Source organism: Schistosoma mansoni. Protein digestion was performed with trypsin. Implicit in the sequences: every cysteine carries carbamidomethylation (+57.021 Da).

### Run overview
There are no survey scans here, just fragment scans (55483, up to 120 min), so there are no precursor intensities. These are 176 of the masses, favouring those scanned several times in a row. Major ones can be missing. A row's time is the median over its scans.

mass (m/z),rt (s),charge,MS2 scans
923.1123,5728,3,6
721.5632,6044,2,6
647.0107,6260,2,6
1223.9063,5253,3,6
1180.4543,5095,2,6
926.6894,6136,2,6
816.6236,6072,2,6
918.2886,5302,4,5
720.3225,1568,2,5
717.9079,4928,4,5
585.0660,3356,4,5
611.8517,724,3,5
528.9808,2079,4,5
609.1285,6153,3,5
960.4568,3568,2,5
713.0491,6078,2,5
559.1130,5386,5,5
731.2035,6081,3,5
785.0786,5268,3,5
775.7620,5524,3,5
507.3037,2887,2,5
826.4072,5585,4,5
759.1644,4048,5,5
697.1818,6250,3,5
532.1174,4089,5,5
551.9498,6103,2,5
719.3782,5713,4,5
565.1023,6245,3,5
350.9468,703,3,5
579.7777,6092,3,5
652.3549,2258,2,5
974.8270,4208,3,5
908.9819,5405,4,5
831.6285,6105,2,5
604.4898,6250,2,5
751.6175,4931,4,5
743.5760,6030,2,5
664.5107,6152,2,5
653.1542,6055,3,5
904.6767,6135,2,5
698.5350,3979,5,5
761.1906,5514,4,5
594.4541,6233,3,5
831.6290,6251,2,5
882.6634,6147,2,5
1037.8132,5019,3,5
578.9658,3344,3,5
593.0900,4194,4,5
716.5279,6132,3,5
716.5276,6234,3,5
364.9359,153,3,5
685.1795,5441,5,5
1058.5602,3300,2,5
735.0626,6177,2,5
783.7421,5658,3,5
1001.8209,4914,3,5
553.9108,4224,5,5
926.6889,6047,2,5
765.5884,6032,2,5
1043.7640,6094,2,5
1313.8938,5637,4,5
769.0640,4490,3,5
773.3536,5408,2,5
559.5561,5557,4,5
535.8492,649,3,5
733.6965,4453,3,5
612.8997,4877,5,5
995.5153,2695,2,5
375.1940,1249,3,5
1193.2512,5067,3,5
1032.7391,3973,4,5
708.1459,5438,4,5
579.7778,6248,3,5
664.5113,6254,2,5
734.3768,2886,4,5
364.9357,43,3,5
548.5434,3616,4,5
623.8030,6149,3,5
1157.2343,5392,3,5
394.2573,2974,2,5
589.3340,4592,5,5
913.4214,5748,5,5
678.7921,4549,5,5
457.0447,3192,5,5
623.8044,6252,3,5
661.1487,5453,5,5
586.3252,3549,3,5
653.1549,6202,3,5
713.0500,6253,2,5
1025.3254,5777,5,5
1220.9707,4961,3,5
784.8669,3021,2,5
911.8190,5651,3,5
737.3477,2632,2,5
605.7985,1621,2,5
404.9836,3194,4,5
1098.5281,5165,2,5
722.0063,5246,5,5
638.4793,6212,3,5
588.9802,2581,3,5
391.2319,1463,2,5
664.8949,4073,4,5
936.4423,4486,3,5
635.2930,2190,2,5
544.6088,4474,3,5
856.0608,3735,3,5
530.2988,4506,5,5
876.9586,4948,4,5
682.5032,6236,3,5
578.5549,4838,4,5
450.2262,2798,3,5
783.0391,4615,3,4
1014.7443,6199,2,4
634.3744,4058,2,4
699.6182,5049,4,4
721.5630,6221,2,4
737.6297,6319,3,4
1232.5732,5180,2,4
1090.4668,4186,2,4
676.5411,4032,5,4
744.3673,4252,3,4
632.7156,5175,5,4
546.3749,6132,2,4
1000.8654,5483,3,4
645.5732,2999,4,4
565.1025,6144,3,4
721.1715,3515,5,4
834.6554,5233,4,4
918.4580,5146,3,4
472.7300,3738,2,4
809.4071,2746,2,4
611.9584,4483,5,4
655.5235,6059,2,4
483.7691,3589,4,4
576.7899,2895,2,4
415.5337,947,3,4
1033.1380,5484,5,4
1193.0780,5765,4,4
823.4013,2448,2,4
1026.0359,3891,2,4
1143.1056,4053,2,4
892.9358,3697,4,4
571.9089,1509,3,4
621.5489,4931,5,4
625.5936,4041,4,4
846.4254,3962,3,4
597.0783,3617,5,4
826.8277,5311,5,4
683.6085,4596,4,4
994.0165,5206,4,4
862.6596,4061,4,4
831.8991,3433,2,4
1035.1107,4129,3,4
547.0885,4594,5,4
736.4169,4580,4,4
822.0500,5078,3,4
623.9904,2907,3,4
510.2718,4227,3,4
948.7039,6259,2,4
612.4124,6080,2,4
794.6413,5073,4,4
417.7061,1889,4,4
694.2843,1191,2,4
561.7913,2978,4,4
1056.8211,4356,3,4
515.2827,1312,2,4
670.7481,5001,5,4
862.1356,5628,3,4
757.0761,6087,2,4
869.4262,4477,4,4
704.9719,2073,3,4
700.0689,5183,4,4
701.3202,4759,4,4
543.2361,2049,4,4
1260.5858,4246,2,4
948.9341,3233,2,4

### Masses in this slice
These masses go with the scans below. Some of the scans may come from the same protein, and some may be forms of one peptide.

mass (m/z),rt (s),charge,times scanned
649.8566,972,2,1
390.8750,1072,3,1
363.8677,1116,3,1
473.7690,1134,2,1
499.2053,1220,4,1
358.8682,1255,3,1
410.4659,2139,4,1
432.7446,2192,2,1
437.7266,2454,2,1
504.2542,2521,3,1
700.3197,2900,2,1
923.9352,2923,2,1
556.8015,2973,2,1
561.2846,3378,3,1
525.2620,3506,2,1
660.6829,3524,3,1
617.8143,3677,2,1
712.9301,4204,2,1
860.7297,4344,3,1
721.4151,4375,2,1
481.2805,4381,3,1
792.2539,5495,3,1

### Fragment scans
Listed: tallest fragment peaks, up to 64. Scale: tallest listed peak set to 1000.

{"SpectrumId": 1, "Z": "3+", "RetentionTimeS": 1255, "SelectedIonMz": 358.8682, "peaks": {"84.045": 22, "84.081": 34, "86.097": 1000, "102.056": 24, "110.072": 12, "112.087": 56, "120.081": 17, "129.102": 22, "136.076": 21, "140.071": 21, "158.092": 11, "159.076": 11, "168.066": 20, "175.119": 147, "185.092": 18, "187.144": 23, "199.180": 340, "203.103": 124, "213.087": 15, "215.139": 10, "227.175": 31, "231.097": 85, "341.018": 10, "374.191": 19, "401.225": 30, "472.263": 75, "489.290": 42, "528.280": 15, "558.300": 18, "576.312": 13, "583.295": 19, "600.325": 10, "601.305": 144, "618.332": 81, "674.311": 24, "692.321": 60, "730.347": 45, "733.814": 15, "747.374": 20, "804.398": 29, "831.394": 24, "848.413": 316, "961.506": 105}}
Sequences that fit:
1. LITEEASRR (very high, 99%)
From: Isocitrate dehydrogenase [NAD] subunit, mitochondrial (A0A3Q0KUU4)
Fragment annotation: 175.12 is y1; 489.29 is y4; 618.33 is y5; 747.37 is y6; 374.19 is y6^2; 961.51 is y8; 227.18 is b2; 158.09 is y1-NH3; 401.23 is y3-NH3; 472.26 is y4-NH3; 600.33 is y5-H2O; 601.31 is y5-NH3; 730.35 is y6-NH3; 831.39 is y7-NH3; 199.18 is a2; 159.08 is int AS; 187.14 is int IT-CO; 203.10 is int TE-CO; 213.09 is int TE-H2O; 215.14 is int IT; 231.10 is int TE; 84.05 is immonium E-H2O; 86.10 is immonium L/I; 102.06 is immonium E; 112.09 is immonium R-NH3

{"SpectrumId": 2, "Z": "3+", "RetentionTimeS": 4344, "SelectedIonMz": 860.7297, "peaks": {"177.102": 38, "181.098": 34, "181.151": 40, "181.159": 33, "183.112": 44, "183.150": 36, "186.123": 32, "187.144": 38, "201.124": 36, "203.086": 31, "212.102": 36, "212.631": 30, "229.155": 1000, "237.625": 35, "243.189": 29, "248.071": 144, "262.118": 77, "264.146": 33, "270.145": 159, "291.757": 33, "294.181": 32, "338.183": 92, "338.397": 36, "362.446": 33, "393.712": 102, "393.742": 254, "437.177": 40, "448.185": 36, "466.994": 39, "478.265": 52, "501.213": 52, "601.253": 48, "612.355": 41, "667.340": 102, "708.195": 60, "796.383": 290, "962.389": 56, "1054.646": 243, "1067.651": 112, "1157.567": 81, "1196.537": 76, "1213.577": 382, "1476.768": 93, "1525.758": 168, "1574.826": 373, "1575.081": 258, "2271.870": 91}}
Sequences that fit:
1. SCLSAGSGGGGFANISTTGSASFNYPL (low, 60%)
From: calcium/calmodulin-dependent protein kinase (A0A3Q0KCB8), if the peptide is right
Fragment annotation: 229.16 is y2; 1157.57 is y11; 248.07 is b2; 448.19 is b4; 501.21 is b5-H2O; 262.12 is int GGF
Probably co-isolated: LKLGEVVTTIPTIGFNVETVEYR, 3+, precursor 860.14. Ions: 338.18 is y2; 667.34 is y5; 796.38 is y6; 1054.65 is b10; 1213.58 is y10

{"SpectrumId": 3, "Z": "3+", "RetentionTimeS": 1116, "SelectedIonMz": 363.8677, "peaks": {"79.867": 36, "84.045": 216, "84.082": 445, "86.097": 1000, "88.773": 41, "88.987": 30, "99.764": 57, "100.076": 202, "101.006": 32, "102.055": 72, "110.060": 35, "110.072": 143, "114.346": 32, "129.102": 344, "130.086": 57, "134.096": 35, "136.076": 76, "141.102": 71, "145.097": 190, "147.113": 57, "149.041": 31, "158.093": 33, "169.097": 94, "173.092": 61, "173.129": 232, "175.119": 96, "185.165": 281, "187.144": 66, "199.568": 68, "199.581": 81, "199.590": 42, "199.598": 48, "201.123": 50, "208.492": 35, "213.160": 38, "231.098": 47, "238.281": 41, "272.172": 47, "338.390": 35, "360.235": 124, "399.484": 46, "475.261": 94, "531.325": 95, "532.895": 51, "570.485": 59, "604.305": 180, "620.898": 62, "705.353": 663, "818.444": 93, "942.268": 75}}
Sequences that fit:
1. ATVITEDGKR (very high, 99%)
From: Protein DPCD (A0A5K4F878)
Fragment annotation: 175.12 is y1; 360.24 is y3; 475.26 is y4; 604.31 is y5; 705.35 is y6; 818.44 is y7; 173.09 is b2; 158.09 is y1-NH3; 145.10 is a2; 173.13 is int TV-CO; 185.17 is int VI-CO; 201.12 is int TV; 213.16 is int VI; 231.10 is int TE; 84.05 is immonium E-H2O; 84.08 is immonium K-NH3; 86.10 is immonium L/I; 102.06 is immonium E

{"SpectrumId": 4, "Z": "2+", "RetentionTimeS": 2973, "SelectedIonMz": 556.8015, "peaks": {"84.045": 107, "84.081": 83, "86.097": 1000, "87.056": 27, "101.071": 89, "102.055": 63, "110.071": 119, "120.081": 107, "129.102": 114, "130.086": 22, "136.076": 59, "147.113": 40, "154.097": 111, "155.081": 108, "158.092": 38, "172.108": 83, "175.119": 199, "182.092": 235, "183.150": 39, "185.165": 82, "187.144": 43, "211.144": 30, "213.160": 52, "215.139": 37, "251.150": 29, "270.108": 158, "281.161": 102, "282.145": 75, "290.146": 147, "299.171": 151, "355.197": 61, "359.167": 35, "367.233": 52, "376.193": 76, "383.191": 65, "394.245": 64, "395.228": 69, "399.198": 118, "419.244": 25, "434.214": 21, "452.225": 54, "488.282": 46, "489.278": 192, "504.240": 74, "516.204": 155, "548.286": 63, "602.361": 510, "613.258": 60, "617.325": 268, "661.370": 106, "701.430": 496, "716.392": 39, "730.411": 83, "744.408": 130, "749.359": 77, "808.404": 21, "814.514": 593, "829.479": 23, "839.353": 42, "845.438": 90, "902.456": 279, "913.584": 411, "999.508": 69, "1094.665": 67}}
Sequences that fit:
1. LPGDILVDDR (very high, 99%)
From: proline--tRNA ligase (A0A3Q0KDH6)
Fragment annotation: 175.12 is y1; 290.15 is y2; 504.24 is y4; 617.33 is y5; 730.41 is y6; 845.44 is y7; 902.46 is y8; 999.51 is y9; 211.14 is b2; 383.19 is b4; 158.09 is y1-NH3; 183.15 is a2; 355.20 is a4; 548.29 is prec-NH3^2; 270.11 is int PGD; 86.10 is immonium L/I
Probably co-isolated: RDEDPPELVEEAIR, 3+, precursor 556.61. Ions: 488.28 is y4; 516.20 is b4; 613.26 is b5; 716.39 is y6; 829.48 is y7; 839.35 is b7

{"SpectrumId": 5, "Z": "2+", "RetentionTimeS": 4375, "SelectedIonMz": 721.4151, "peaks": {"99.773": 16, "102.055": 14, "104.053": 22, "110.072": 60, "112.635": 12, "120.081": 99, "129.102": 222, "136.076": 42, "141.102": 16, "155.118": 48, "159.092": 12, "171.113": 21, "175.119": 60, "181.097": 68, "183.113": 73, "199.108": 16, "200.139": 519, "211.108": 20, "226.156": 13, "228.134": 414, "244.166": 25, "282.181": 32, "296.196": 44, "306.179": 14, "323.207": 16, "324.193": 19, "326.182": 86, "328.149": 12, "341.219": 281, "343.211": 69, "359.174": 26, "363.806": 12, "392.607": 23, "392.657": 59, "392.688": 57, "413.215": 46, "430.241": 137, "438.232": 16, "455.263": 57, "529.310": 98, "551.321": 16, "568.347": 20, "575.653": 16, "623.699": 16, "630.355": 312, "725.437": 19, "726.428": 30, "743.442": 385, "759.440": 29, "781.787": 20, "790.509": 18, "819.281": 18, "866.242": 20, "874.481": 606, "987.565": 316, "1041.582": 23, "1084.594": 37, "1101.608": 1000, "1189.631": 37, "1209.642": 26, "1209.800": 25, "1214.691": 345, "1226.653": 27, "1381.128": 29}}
Sequences that fit:
1. NLINLMLTVSPAR (very high, 99%)
From: calcium/calmodulin-dependent protein kinase (A0A3Q0KCB8)
Fragment annotation: 175.12 is y1; 343.21 is y3; 430.24 is y4; 529.31 is y5; 630.36 is y6; 743.44 is y7; 874.48 is y8; 987.57 is y9; 1101.61 is y10; 1214.69 is y11; 228.13 is b2; 341.22 is b3; 455.26 is b4; 568.35 is b5; 326.18 is y3-NH3; 413.22 is y4-NH3; 725.44 is y7-H2O; 211.11 is b2-NH3; 323.21 is b3-H2O; 324.19 is b3-NH3; 438.23 is b4-NH3; 551.32 is b5-NH3; 200.14 is a2; 359.17 is int NLM; 104.05 is immonium M

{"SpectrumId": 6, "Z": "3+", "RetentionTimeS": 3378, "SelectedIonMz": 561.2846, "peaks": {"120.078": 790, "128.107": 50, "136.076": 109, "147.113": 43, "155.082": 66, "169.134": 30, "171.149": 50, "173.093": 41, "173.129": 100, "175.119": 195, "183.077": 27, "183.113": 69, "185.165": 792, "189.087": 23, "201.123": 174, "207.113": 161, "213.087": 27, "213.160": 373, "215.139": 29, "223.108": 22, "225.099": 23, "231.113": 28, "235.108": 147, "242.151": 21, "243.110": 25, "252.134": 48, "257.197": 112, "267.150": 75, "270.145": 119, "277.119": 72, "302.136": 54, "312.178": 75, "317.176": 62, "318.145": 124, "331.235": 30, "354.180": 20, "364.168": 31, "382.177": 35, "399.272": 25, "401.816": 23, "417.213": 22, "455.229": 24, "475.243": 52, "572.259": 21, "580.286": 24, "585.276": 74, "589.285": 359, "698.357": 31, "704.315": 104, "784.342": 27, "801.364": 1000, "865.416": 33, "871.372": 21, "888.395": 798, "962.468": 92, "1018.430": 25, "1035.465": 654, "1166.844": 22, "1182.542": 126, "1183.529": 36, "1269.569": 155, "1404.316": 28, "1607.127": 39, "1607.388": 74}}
Sequences that fit:
1. LVVTSFFSPDNYHR (very high, 99%)
From: Splicing factor U2AF subunit (C4Q2F6)
Fragment annotation: 175.12 is y1; 312.18 is y2; 475.24 is y3; 589.29 is y4; 704.32 is y5; 801.36 is y6; 888.40 is y7; 1035.47 is y8; 1182.54 is y9; 1269.57 is y10; 213.16 is b2; 572.26 is y4-NH3; 784.34 is y6-NH3; 871.37 is y7-NH3; 1018.43 is y8-NH3; 185.17 is a2; 173.13 is int VT-CO; 183.11 is int VT-H2O; 189.09 is int TS; 201.12 is int VT; 207.11 is int SF-CO; 213.09 is int PD; 235.11 is int SF; 364.17 is int SFF-H2O; 382.18 is int SFF; 136.08 is immonium Y

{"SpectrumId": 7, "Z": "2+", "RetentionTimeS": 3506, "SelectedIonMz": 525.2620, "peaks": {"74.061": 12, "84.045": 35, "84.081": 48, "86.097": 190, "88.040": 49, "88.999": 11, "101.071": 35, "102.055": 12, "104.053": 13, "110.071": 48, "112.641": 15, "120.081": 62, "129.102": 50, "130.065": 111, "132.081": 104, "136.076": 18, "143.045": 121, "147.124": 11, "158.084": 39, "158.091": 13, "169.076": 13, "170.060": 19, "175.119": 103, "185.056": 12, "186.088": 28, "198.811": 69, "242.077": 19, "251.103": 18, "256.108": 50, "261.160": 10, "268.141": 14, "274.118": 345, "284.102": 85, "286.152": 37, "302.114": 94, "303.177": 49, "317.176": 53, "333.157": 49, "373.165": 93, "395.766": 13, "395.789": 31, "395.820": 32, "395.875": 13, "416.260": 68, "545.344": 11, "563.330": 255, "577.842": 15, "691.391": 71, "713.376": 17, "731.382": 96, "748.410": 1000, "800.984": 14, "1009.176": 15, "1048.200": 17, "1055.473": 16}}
Sequences that fit:
1. DWGQFLQR (very high, 99%)
From: phosphoinositide 5-phosphatase (A0A5K4F882)
Fragment annotation: 175.12 is y1; 303.18 is y2; 416.26 is y3; 563.33 is y4; 691.39 is y5; 748.41 is y6; 302.11 is b2; 158.09 is y1-NH3; 286.15 is y2-NH3; 731.38 is y6-NH3; 284.10 is b2-H2O; 88.04 is a1; 274.12 is a2; 186.09 is int GQ; 261.16 is int FL; 333.16 is int GQF; 84.05 is immonium Q-NH3; 86.10 is immonium L/I; 101.07 is immonium Q; 120.08 is immonium F

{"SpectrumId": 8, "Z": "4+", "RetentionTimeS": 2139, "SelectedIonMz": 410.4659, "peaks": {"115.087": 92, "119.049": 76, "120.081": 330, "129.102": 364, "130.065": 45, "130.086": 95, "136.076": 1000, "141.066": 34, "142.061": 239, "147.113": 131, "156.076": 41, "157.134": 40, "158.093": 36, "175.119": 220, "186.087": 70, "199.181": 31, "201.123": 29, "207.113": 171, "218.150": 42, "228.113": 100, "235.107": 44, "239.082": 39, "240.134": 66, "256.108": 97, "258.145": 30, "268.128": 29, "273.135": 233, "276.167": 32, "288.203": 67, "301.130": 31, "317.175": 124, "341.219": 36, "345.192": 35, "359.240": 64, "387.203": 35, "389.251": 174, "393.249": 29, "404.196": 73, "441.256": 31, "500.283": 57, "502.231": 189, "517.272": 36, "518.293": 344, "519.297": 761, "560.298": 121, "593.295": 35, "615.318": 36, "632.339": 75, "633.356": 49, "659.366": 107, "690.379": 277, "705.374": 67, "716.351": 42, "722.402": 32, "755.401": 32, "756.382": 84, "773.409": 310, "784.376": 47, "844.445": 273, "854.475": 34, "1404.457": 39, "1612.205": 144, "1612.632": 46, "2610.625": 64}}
Sequences that fit:
1. KEFNLYANVRPCK (very high, 99%)
From: Isocitrate dehydrogenase [NAD] subunit, mitochondrial (A0A3Q0KUU4)
Fragment annotation: 147.11 is y1; 404.20 is y3; 560.30 is y4; 659.37 is y5; 773.41 is y6; 844.45 is y7; 258.15 is b2; 632.34 is b5; 129.10 is y1-H2O; 130.09 is y1-NH3; 756.38 is y6-NH3; 240.13 is b2-H2O; 502.23 is b4-NH3; 615.32 is b5-NH3; 441.26 is int ANVR; 120.08 is immonium F; 136.08 is immonium Y

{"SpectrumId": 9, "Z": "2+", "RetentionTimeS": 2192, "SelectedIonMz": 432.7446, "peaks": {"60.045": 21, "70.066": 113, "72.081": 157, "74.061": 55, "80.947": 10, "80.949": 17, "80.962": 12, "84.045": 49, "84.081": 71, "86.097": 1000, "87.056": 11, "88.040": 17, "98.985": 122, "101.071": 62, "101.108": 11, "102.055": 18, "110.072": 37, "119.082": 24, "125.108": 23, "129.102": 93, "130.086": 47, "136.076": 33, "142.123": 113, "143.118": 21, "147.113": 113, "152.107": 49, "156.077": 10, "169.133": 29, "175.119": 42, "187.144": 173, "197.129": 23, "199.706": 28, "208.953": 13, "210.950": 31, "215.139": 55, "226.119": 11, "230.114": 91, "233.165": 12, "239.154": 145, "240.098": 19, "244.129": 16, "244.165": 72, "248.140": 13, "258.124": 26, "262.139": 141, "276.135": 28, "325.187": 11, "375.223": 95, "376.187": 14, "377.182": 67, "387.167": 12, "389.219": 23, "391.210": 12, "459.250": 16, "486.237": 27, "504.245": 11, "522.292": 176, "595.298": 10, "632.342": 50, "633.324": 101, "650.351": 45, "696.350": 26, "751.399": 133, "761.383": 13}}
Sequences that fit:
1. LTQFLDK (very high, 99%)
From: calcium/calmodulin-dependent protein kinase (A0A3Q0KCB8)
Fragment annotation: 147.11 is y1; 262.14 is y2; 375.22 is y3; 522.29 is y4; 650.35 is y5; 751.40 is y6; 215.14 is b2; 129.10 is y1-H2O; 130.09 is y1-NH3; 244.13 is y2-H2O; 632.34 is y5-H2O; 633.32 is y5-NH3; 197.13 is b2-H2O; 325.19 is b3-H2O; 187.14 is a2; 230.11 is int TQ; 248.14 is int QF-CO; 276.14 is int QF; 376.19 is int FLD; 377.18 is int TQF; 389.22 is int QFL; 504.25 is int QFLD; 74.06 is immonium T; 84.05 is immonium Q-NH3; 84.08 is immonium K-NH3; 86.10 is immonium L/I; 88.04 is immonium D; 101.07 is immonium Q; 101.11 is immonium K

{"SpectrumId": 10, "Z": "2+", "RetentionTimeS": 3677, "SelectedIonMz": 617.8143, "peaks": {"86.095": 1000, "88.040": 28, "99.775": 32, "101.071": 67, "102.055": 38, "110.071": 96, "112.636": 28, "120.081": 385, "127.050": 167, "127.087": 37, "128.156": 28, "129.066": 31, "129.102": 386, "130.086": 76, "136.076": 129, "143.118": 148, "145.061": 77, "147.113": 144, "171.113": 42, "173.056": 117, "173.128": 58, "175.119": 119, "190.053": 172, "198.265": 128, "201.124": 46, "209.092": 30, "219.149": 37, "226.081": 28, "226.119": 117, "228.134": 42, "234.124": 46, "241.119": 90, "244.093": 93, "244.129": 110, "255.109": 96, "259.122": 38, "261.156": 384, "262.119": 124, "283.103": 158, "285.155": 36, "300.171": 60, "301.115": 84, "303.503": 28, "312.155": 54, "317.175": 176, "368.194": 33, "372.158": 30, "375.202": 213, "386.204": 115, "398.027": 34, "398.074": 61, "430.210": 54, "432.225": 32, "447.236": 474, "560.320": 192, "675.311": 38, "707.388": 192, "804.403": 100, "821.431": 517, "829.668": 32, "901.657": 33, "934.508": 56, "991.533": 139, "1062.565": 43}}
Sequences that fit:
1. GDAGLNFLWNK (very high, 99%)
From: phosphoinositide 5-phosphatase (A0A5K4F882)
Fragment annotation: 147.11 is y1; 261.16 is y2; 447.24 is y3; 560.32 is y4; 707.39 is y5; 821.43 is y6; 934.51 is y7; 991.53 is y8; 1062.57 is y9; 173.06 is b2; 244.09 is b3; 301.12 is b4; 675.31 is b7; 129.10 is y1-H2O; 130.09 is y1-NH3; 244.13 is y2-NH3; 430.21 is y3-NH3; 804.40 is y6-NH3; 226.08 is b3-H2O; 283.10 is b4-H2O; 145.06 is a2; 101.07 is int AG-CO; 129.07 is int AG; 143.12 is int GL-CO; 171.11 is int GL; 228.13 is int LN; 234.12 is int NF-CO; 262.12 is int NF; 285.16 is int GLN; 300.17 is int LW; 375.20 is int LNF; 432.23 is int GLNF; 86.10 is immonium L/I; 88.04 is immonium D; 120.08 is immonium F

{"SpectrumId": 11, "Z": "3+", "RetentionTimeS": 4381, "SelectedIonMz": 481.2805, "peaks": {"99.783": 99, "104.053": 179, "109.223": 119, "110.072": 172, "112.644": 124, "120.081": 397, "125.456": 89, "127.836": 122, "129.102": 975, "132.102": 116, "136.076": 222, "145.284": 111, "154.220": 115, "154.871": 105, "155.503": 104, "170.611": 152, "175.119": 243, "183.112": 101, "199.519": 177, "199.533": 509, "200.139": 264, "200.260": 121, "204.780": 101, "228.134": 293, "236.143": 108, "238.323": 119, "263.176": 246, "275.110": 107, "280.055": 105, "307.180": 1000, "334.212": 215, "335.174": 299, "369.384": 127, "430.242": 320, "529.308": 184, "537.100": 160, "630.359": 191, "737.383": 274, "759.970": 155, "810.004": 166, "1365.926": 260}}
Same neutral mass as scan 5, in a different charge state and at about the same time. Recurring here: scan 5's b2, y1, y4, y5 and y6.
Sequences that fit:
1. NLINLMLTVSPAR (high, 90%)
From: calcium/calmodulin-dependent protein kinase (A0A3Q0KCB8)
Fragment annotation: 175.12 is y1; 430.24 is y4; 529.31 is y5; 630.36 is y6; 228.13 is b2; 200.14 is a2; 104.05 is immonium M

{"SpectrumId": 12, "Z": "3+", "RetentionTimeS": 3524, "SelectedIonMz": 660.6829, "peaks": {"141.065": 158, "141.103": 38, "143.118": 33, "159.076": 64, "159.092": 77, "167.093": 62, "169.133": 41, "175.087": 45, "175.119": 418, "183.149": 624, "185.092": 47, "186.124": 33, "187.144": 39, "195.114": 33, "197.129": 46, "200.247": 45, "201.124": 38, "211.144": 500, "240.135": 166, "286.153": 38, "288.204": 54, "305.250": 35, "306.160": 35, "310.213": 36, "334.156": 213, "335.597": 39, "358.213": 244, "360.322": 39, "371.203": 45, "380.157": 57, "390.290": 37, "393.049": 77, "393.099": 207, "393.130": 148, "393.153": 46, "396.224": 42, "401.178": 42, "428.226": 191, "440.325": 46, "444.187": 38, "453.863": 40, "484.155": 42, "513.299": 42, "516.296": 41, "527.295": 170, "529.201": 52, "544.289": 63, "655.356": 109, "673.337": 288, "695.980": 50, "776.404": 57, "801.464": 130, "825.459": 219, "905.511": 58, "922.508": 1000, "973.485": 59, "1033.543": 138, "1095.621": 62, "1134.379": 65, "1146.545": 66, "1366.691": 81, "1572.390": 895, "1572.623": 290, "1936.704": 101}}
Sequences that fit:
1. GTVPLFWEQPGLQVGSHK (high, 90%)
From: phosphoinositide 5-phosphatase (A0A5K4F882)
Fragment annotation: 371.20 is y3; 428.23 is y4; 527.30 is y5; 655.36 is y6; 825.46 is y8; 922.51 is y9; 159.08 is b2; 1033.54 is y10-NH3; 141.07 is b2-H2O; 240.14 is b3-H2O; 310.21 is int VPL; 358.21 is int PLF; 396.22 is int QPGL; 444.19 is int WEQ; 544.29 is int PLFW; 673.34 is int PLFWE; 159.09 is immonium W

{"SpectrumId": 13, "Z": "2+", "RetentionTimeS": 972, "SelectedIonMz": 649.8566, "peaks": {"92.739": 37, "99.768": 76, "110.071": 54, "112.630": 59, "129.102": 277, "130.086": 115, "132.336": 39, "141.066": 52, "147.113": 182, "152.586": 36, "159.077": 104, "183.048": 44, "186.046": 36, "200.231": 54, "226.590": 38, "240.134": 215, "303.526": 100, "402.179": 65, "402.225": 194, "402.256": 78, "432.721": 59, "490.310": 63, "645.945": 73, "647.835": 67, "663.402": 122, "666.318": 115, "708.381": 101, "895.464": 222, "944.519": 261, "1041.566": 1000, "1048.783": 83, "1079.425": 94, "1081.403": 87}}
Sequences that fit:
1. GTVPGSHTSVTKK (high, 90%)
From: calcium/calmodulin-dependent protein kinase (A0A3Q0KCB8)
Fragment annotation: 147.11 is y1; 663.40 is y6; 944.52 is y9; 1041.57 is y10; 159.08 is b2; 129.10 is y1-H2O; 130.09 is y1-NH3; 141.07 is b2-H2O; 240.13 is b3-H2O; 110.07 is immonium H

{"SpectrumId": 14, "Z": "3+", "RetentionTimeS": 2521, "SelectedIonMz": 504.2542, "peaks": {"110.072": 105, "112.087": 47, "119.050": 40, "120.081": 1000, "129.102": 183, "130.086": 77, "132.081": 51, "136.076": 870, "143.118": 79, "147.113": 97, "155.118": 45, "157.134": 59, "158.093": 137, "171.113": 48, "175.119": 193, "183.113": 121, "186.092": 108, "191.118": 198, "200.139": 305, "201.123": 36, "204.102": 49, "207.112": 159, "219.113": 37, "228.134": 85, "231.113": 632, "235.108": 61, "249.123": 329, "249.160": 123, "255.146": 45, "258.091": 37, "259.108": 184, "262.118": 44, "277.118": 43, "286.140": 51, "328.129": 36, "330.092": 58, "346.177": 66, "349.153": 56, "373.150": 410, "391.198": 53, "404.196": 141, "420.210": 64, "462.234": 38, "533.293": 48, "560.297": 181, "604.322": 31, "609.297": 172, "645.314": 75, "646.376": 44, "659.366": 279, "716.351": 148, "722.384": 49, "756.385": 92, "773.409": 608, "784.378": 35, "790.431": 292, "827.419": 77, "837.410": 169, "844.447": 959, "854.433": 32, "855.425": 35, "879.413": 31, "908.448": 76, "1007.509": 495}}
Against scan 8, this peptide measures about 128.09 Da lighter. Recurring here: that scan's y1, y3, y4, y5, y6 and y7.
Sequences that fit:
1. EFNLYANVRPCK (very high, 99%)
From: Isocitrate dehydrogenase [NAD] subunit, mitochondrial (A0A3Q0KUU4)
Fragment annotation: 147.11 is y1; 404.20 is y3; 560.30 is y4; 659.37 is y5; 773.41 is y6; 844.45 is y7; 1007.51 is y8; 277.12 is b2; 129.10 is y1-H2O; 130.09 is y1-NH3; 756.39 is y6-NH3; 827.42 is y7-NH3; 259.11 is b2-H2O; 373.15 is b3-H2O; 249.12 is a2; 200.14 is int NL-CO; 207.11 is int YA-CO; 228.13 is int NL; 235.11 is int YA; 258.09 is int PC; 262.12 is int FN; 349.15 is int YAN; 391.20 is int NLY; 462.23 is int NLYA; 112.09 is immonium R-NH3; 120.08 is immonium F; 136.08 is immonium Y

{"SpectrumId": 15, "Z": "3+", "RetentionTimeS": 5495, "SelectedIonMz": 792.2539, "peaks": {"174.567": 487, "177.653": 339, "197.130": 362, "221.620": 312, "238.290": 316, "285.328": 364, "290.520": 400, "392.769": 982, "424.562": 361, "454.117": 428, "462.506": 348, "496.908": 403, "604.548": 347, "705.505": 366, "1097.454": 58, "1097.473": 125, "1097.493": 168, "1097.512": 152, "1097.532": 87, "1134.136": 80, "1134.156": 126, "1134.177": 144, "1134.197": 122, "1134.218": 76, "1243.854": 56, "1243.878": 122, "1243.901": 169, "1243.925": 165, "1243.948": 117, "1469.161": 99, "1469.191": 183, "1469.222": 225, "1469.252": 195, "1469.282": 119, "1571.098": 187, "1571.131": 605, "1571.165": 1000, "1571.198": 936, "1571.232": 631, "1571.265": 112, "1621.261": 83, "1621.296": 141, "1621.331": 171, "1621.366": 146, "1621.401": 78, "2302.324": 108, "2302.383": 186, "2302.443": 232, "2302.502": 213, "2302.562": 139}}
Sequences that fit: no confident match

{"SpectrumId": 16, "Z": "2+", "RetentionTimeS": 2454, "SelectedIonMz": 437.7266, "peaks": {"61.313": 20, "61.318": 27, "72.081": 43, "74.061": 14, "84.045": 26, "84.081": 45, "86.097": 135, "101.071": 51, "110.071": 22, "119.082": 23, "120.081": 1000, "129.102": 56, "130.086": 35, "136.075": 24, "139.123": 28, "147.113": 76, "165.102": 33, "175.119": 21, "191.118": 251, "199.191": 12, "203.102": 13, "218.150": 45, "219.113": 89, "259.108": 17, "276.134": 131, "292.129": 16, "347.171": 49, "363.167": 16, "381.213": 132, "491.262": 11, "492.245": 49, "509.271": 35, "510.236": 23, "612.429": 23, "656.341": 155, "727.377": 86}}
Sequences that fit:
1. FAFQYAK (very high, 99%)
From: Isocitrate dehydrogenase [NAD] subunit, mitochondrial (A0A3Q0KUU4)
Fragment annotation: 147.11 is y1; 218.15 is y2; 381.21 is y3; 509.27 is y4; 656.34 is y5; 727.38 is y6; 219.11 is b2; 129.10 is y1-H2O; 130.09 is y1-NH3; 491.26 is y4-H2O; 492.25 is y4-NH3; 191.12 is a2; 276.13 is int FQ; 292.13 is int QY; 347.17 is int AFQ; 363.17 is int QYA; 510.24 is int AFQY; 84.05 is immonium Q-NH3; 84.08 is immonium K-NH3; 101.07 is immonium Q; 120.08 is immonium F; 136.08 is immonium Y

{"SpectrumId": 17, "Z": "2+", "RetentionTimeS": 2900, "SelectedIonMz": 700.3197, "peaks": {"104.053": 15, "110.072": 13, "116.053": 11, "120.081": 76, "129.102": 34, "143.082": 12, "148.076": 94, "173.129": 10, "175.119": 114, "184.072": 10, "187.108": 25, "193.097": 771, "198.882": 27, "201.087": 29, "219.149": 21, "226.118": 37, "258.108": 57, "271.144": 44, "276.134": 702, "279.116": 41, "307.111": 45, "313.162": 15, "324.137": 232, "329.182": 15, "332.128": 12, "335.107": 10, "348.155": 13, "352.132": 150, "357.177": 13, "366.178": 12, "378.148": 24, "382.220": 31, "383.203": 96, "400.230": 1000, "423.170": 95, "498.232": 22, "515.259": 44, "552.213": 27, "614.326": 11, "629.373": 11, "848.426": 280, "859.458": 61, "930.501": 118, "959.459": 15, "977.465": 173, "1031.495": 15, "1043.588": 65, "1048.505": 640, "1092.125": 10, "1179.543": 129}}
Sequences that fit: none found
Several fragments fit a peptide of similar m/z: AADVLATENINIR, 2+, precursor 700.38. Ions: 143.08 is b2; 175.12 is y1; 258.11 is b3; 357.18 is b4; 629.37 is y5; 859.46 is y7; 930.50 is y8; 1043.59 is y9

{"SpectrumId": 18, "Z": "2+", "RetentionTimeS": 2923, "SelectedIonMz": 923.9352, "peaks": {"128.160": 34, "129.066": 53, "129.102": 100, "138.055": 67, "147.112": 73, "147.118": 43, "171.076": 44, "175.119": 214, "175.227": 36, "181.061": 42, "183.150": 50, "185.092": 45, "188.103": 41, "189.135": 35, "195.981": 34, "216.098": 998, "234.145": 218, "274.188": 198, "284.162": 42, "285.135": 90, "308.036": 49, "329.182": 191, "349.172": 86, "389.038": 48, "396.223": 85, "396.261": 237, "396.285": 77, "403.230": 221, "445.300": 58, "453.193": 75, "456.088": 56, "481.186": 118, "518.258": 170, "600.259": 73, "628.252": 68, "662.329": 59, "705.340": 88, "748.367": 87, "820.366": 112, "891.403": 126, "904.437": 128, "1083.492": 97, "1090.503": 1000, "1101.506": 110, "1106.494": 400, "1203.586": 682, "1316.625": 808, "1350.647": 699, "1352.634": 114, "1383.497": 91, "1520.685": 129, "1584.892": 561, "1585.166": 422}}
Sequences that fit:
1. TNISDPLSQADNEIDSK (very high, 99%)
From: phosphoinositide 5-phosphatase (A0A5K4F882)
Fragment annotation: 147.11 is y1; 234.15 is y2; 349.17 is y3; 705.34 is y6; 820.37 is y7; 891.40 is y8; 1106.49 is y10; 1316.63 is y12; 216.10 is b2; 329.18 is b3; 129.10 is y1-H2O; 188.10 is a2

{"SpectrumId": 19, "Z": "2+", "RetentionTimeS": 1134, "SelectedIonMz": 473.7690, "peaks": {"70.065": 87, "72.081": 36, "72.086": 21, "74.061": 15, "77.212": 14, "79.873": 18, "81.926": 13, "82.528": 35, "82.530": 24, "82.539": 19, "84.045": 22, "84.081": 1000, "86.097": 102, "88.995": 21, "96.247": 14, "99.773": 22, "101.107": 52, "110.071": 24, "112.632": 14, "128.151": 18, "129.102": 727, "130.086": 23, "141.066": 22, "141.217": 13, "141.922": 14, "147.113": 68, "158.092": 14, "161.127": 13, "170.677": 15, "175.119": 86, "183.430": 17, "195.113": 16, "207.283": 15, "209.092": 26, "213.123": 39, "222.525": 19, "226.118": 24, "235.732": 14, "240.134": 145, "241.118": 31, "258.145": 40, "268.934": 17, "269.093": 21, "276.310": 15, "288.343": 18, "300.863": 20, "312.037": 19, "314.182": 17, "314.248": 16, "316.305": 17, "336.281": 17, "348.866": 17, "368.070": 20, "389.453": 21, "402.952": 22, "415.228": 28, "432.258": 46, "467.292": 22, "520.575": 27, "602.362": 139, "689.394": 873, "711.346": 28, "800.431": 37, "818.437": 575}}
Sequences that fit:
1. KESGLTGVR (high, 95%)
From: FHA domain-containing protein (A0A5K4FEJ6)
Fragment annotation: 175.12 is y1; 432.26 is y4; 602.36 is y6; 689.39 is y7; 818.44 is y8; 258.15 is b2; 158.09 is y1-NH3; 314.18 is y3-NH3; 415.23 is y4-NH3; 800.43 is y8-H2O; 240.13 is b2-H2O; 241.12 is b2-NH3; 101.11 is a1; 72.08 is immonium V; 74.06 is immonium T; 84.05 is immonium E-H2O; 84.08 is immonium K-NH3; 86.10 is immonium L/I

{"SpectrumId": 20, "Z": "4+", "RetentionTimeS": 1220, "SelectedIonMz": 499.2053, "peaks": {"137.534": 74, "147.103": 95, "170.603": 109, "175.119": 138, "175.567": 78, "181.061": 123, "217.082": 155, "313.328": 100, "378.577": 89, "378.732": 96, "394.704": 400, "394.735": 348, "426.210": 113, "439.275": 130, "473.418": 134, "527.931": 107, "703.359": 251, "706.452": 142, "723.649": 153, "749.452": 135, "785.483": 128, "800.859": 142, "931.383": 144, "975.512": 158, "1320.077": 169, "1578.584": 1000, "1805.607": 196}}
Sequences that fit: no reliable match

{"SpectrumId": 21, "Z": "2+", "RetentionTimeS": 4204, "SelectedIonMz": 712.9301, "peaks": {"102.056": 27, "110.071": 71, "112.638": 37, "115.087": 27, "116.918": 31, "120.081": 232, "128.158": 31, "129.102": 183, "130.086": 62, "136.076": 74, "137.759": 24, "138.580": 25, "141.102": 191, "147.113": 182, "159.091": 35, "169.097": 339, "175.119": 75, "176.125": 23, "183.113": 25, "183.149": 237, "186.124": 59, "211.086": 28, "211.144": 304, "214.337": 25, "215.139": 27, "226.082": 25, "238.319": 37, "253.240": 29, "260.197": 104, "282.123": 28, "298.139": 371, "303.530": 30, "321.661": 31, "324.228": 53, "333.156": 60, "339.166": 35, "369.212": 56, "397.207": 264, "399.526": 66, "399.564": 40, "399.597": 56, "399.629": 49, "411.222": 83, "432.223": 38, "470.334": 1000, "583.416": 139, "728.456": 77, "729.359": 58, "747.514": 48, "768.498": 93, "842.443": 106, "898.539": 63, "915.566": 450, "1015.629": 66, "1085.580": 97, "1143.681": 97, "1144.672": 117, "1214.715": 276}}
Sequences that fit:
1. IPAEVFNALPLIK (very high, 99%)
From: phosphoinositide 5-phosphatase (A0A5K4F882)
Fragment annotation: 147.11 is y1; 260.20 is y2; 470.33 is y4; 583.42 is y5; 768.50 is y7; 915.57 is y8; 1143.68 is y10; 1214.72 is y11; 211.14 is b2; 411.22 is b4; 842.44 is b8; 129.10 is y1-H2O; 130.09 is y1-NH3; 898.54 is y8-NH3; 183.15 is a2; 141.10 is int PA-CO; 169.10 is int PA; 298.14 is int PAE; 324.23 is int LPL; 333.16 is int FNA; 397.21 is int PAEV; 432.22 is int VFNA; 102.06 is immonium E; 120.08 is immonium F

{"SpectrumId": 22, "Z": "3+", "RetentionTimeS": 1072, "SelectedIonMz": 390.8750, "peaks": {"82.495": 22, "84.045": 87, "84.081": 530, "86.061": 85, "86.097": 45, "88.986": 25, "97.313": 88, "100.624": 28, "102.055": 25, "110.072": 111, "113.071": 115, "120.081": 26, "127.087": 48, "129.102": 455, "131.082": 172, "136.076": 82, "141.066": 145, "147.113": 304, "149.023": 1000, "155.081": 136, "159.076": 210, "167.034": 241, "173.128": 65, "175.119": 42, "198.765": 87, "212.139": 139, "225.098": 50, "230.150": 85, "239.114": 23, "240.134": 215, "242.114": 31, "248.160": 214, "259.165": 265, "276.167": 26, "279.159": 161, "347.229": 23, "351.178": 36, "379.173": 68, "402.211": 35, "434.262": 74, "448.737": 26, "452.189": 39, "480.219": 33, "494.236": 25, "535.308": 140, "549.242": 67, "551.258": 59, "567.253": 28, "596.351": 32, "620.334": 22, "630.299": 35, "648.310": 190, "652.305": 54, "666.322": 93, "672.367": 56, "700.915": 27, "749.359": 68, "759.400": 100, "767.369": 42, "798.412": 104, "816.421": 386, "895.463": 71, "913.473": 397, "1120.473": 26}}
Against scan 13, the neutral mass is about 128.10 Da lighter. Shared peaks include that scan's b2 and y1. Moved by the same mass: that scan's y6 to 535.31 (y5 here), y9 to 816.42 (y8 here), y10 to 913.47 (y9 here).
Sequences that fit:
1. GTVPGSHTSVTK (very high, 99%)
From: calcium/calmodulin-dependent protein kinase (A0A3Q0KCB8)
Fragment annotation: 147.11 is y1; 248.16 is y2; 347.23 is y3; 434.26 is y4; 535.31 is y5; 672.37 is y6; 759.40 is y7; 816.42 is y8; 913.47 is y9; 159.08 is b2; 129.10 is y1-H2O; 798.41 is y8-H2O; 895.46 is y9-H2O; 141.07 is b2-H2O; 240.13 is b3-H2O; 131.08 is a2; 230.15 is a3; 242.11 is int PGS; 379.17 is int PGSH; 480.22 is int PGSHT; 567.25 is int PGSHTS; 84.08 is immonium K-NH3; 110.07 is immonium H

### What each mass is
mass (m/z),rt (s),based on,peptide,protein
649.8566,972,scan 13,GTVPGSHTSVTKK,calcium/calmodulin-dependent protein kinase (A0A3Q0KCB8)
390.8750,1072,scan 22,GTVPGSHTSVTK,calcium/calmodulin-dependent protein kinase (A0A3Q0KCB8)
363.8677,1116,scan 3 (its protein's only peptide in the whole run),ATVITEDGKR,Protein DPCD (A0A5K4F878) (rests on one peptide)
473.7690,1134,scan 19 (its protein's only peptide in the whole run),KESGLTGVR,FHA domain-containing protein (A0A5K4FEJ6) (rests on one peptide)
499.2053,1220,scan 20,unlabelled,-
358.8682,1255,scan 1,LITEEASRR,"Isocitrate dehydrogenase [NAD] subunit, mitochondrial (A0A3Q0KUU4)"
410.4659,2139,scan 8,KEFNLYANVRPCK,"Isocitrate dehydrogenase [NAD] subunit, mitochondrial (A0A3Q0KUU4)"
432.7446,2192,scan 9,LTQFLDK,calcium/calmodulin-dependent protein kinase (A0A3Q0KCB8)
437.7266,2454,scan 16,FAFQYAK,"Isocitrate dehydrogenase [NAD] subunit, mitochondrial (A0A3Q0KUU4)"
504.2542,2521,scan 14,EFNLYANVRPCK,"Isocitrate dehydrogenase [NAD] subunit, mitochondrial (A0A3Q0KUU4)"
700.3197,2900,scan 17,unlabelled,-
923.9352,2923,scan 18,TNISDPLSQADNEIDSK,phosphoinositide 5-phosphatase (A0A5K4F882)
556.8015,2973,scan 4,LPGDILVDDR,proline--tRNA ligase (A0A3Q0KDH6)
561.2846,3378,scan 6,LVVTSFFSPDNYHR,Splicing factor U2AF subunit (C4Q2F6)
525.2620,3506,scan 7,DWGQFLQR,phosphoinositide 5-phosphatase (A0A5K4F882)
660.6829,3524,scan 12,GTVPLFWEQPGLQVGSHK,phosphoinositide 5-phosphatase (A0A5K4F882)
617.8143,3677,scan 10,GDAGLNFLWNK,phosphoinositide 5-phosphatase (A0A5K4F882)
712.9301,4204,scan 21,IPAEVFNALPLIK,phosphoinositide 5-phosphatase (A0A5K4F882)
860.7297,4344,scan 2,SCLSAGSGGGGFANISTTGSASFNYPL (uncertain),"calcium/calmodulin-dependent protein kinase (A0A3Q0KCB8), if the peptide is right"
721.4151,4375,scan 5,NLINLMLTVSPAR,calcium/calmodulin-dependent protein kinase (A0A3Q0KCB8)
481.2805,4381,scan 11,NLINLMLTVSPAR,calcium/calmodulin-dependent protein kinase (A0A3Q0KCB8)
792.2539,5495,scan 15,unlabelled,-

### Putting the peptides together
- Scans 1, 8, 14 and 16: 4 peptides of Isocitrate dehydrogenase [NAD] subunit, mitochondrial (A0A3Q0KUU4). These scans cover residues 108-120, 162-170 and 174-180 of its 360 residues.
- Scans 5, 9, 11, 13 and 22: 4 peptides of calcium/calmodulin-dependent protein kinase (A0A3Q0KCB8). These scans cover residues 245-257, 317-329 and 459-465 of its 522 residues. Scan 2 may belong here too.
- Scans 7, 10, 12, 18 and 21: 5 peptides of phosphoinositide 5-phosphatase (A0A5K4F882). These scans cover residues 180-190, 279-296, 646-653, 1062-1074 and 1164-1180 of its 1357 residues.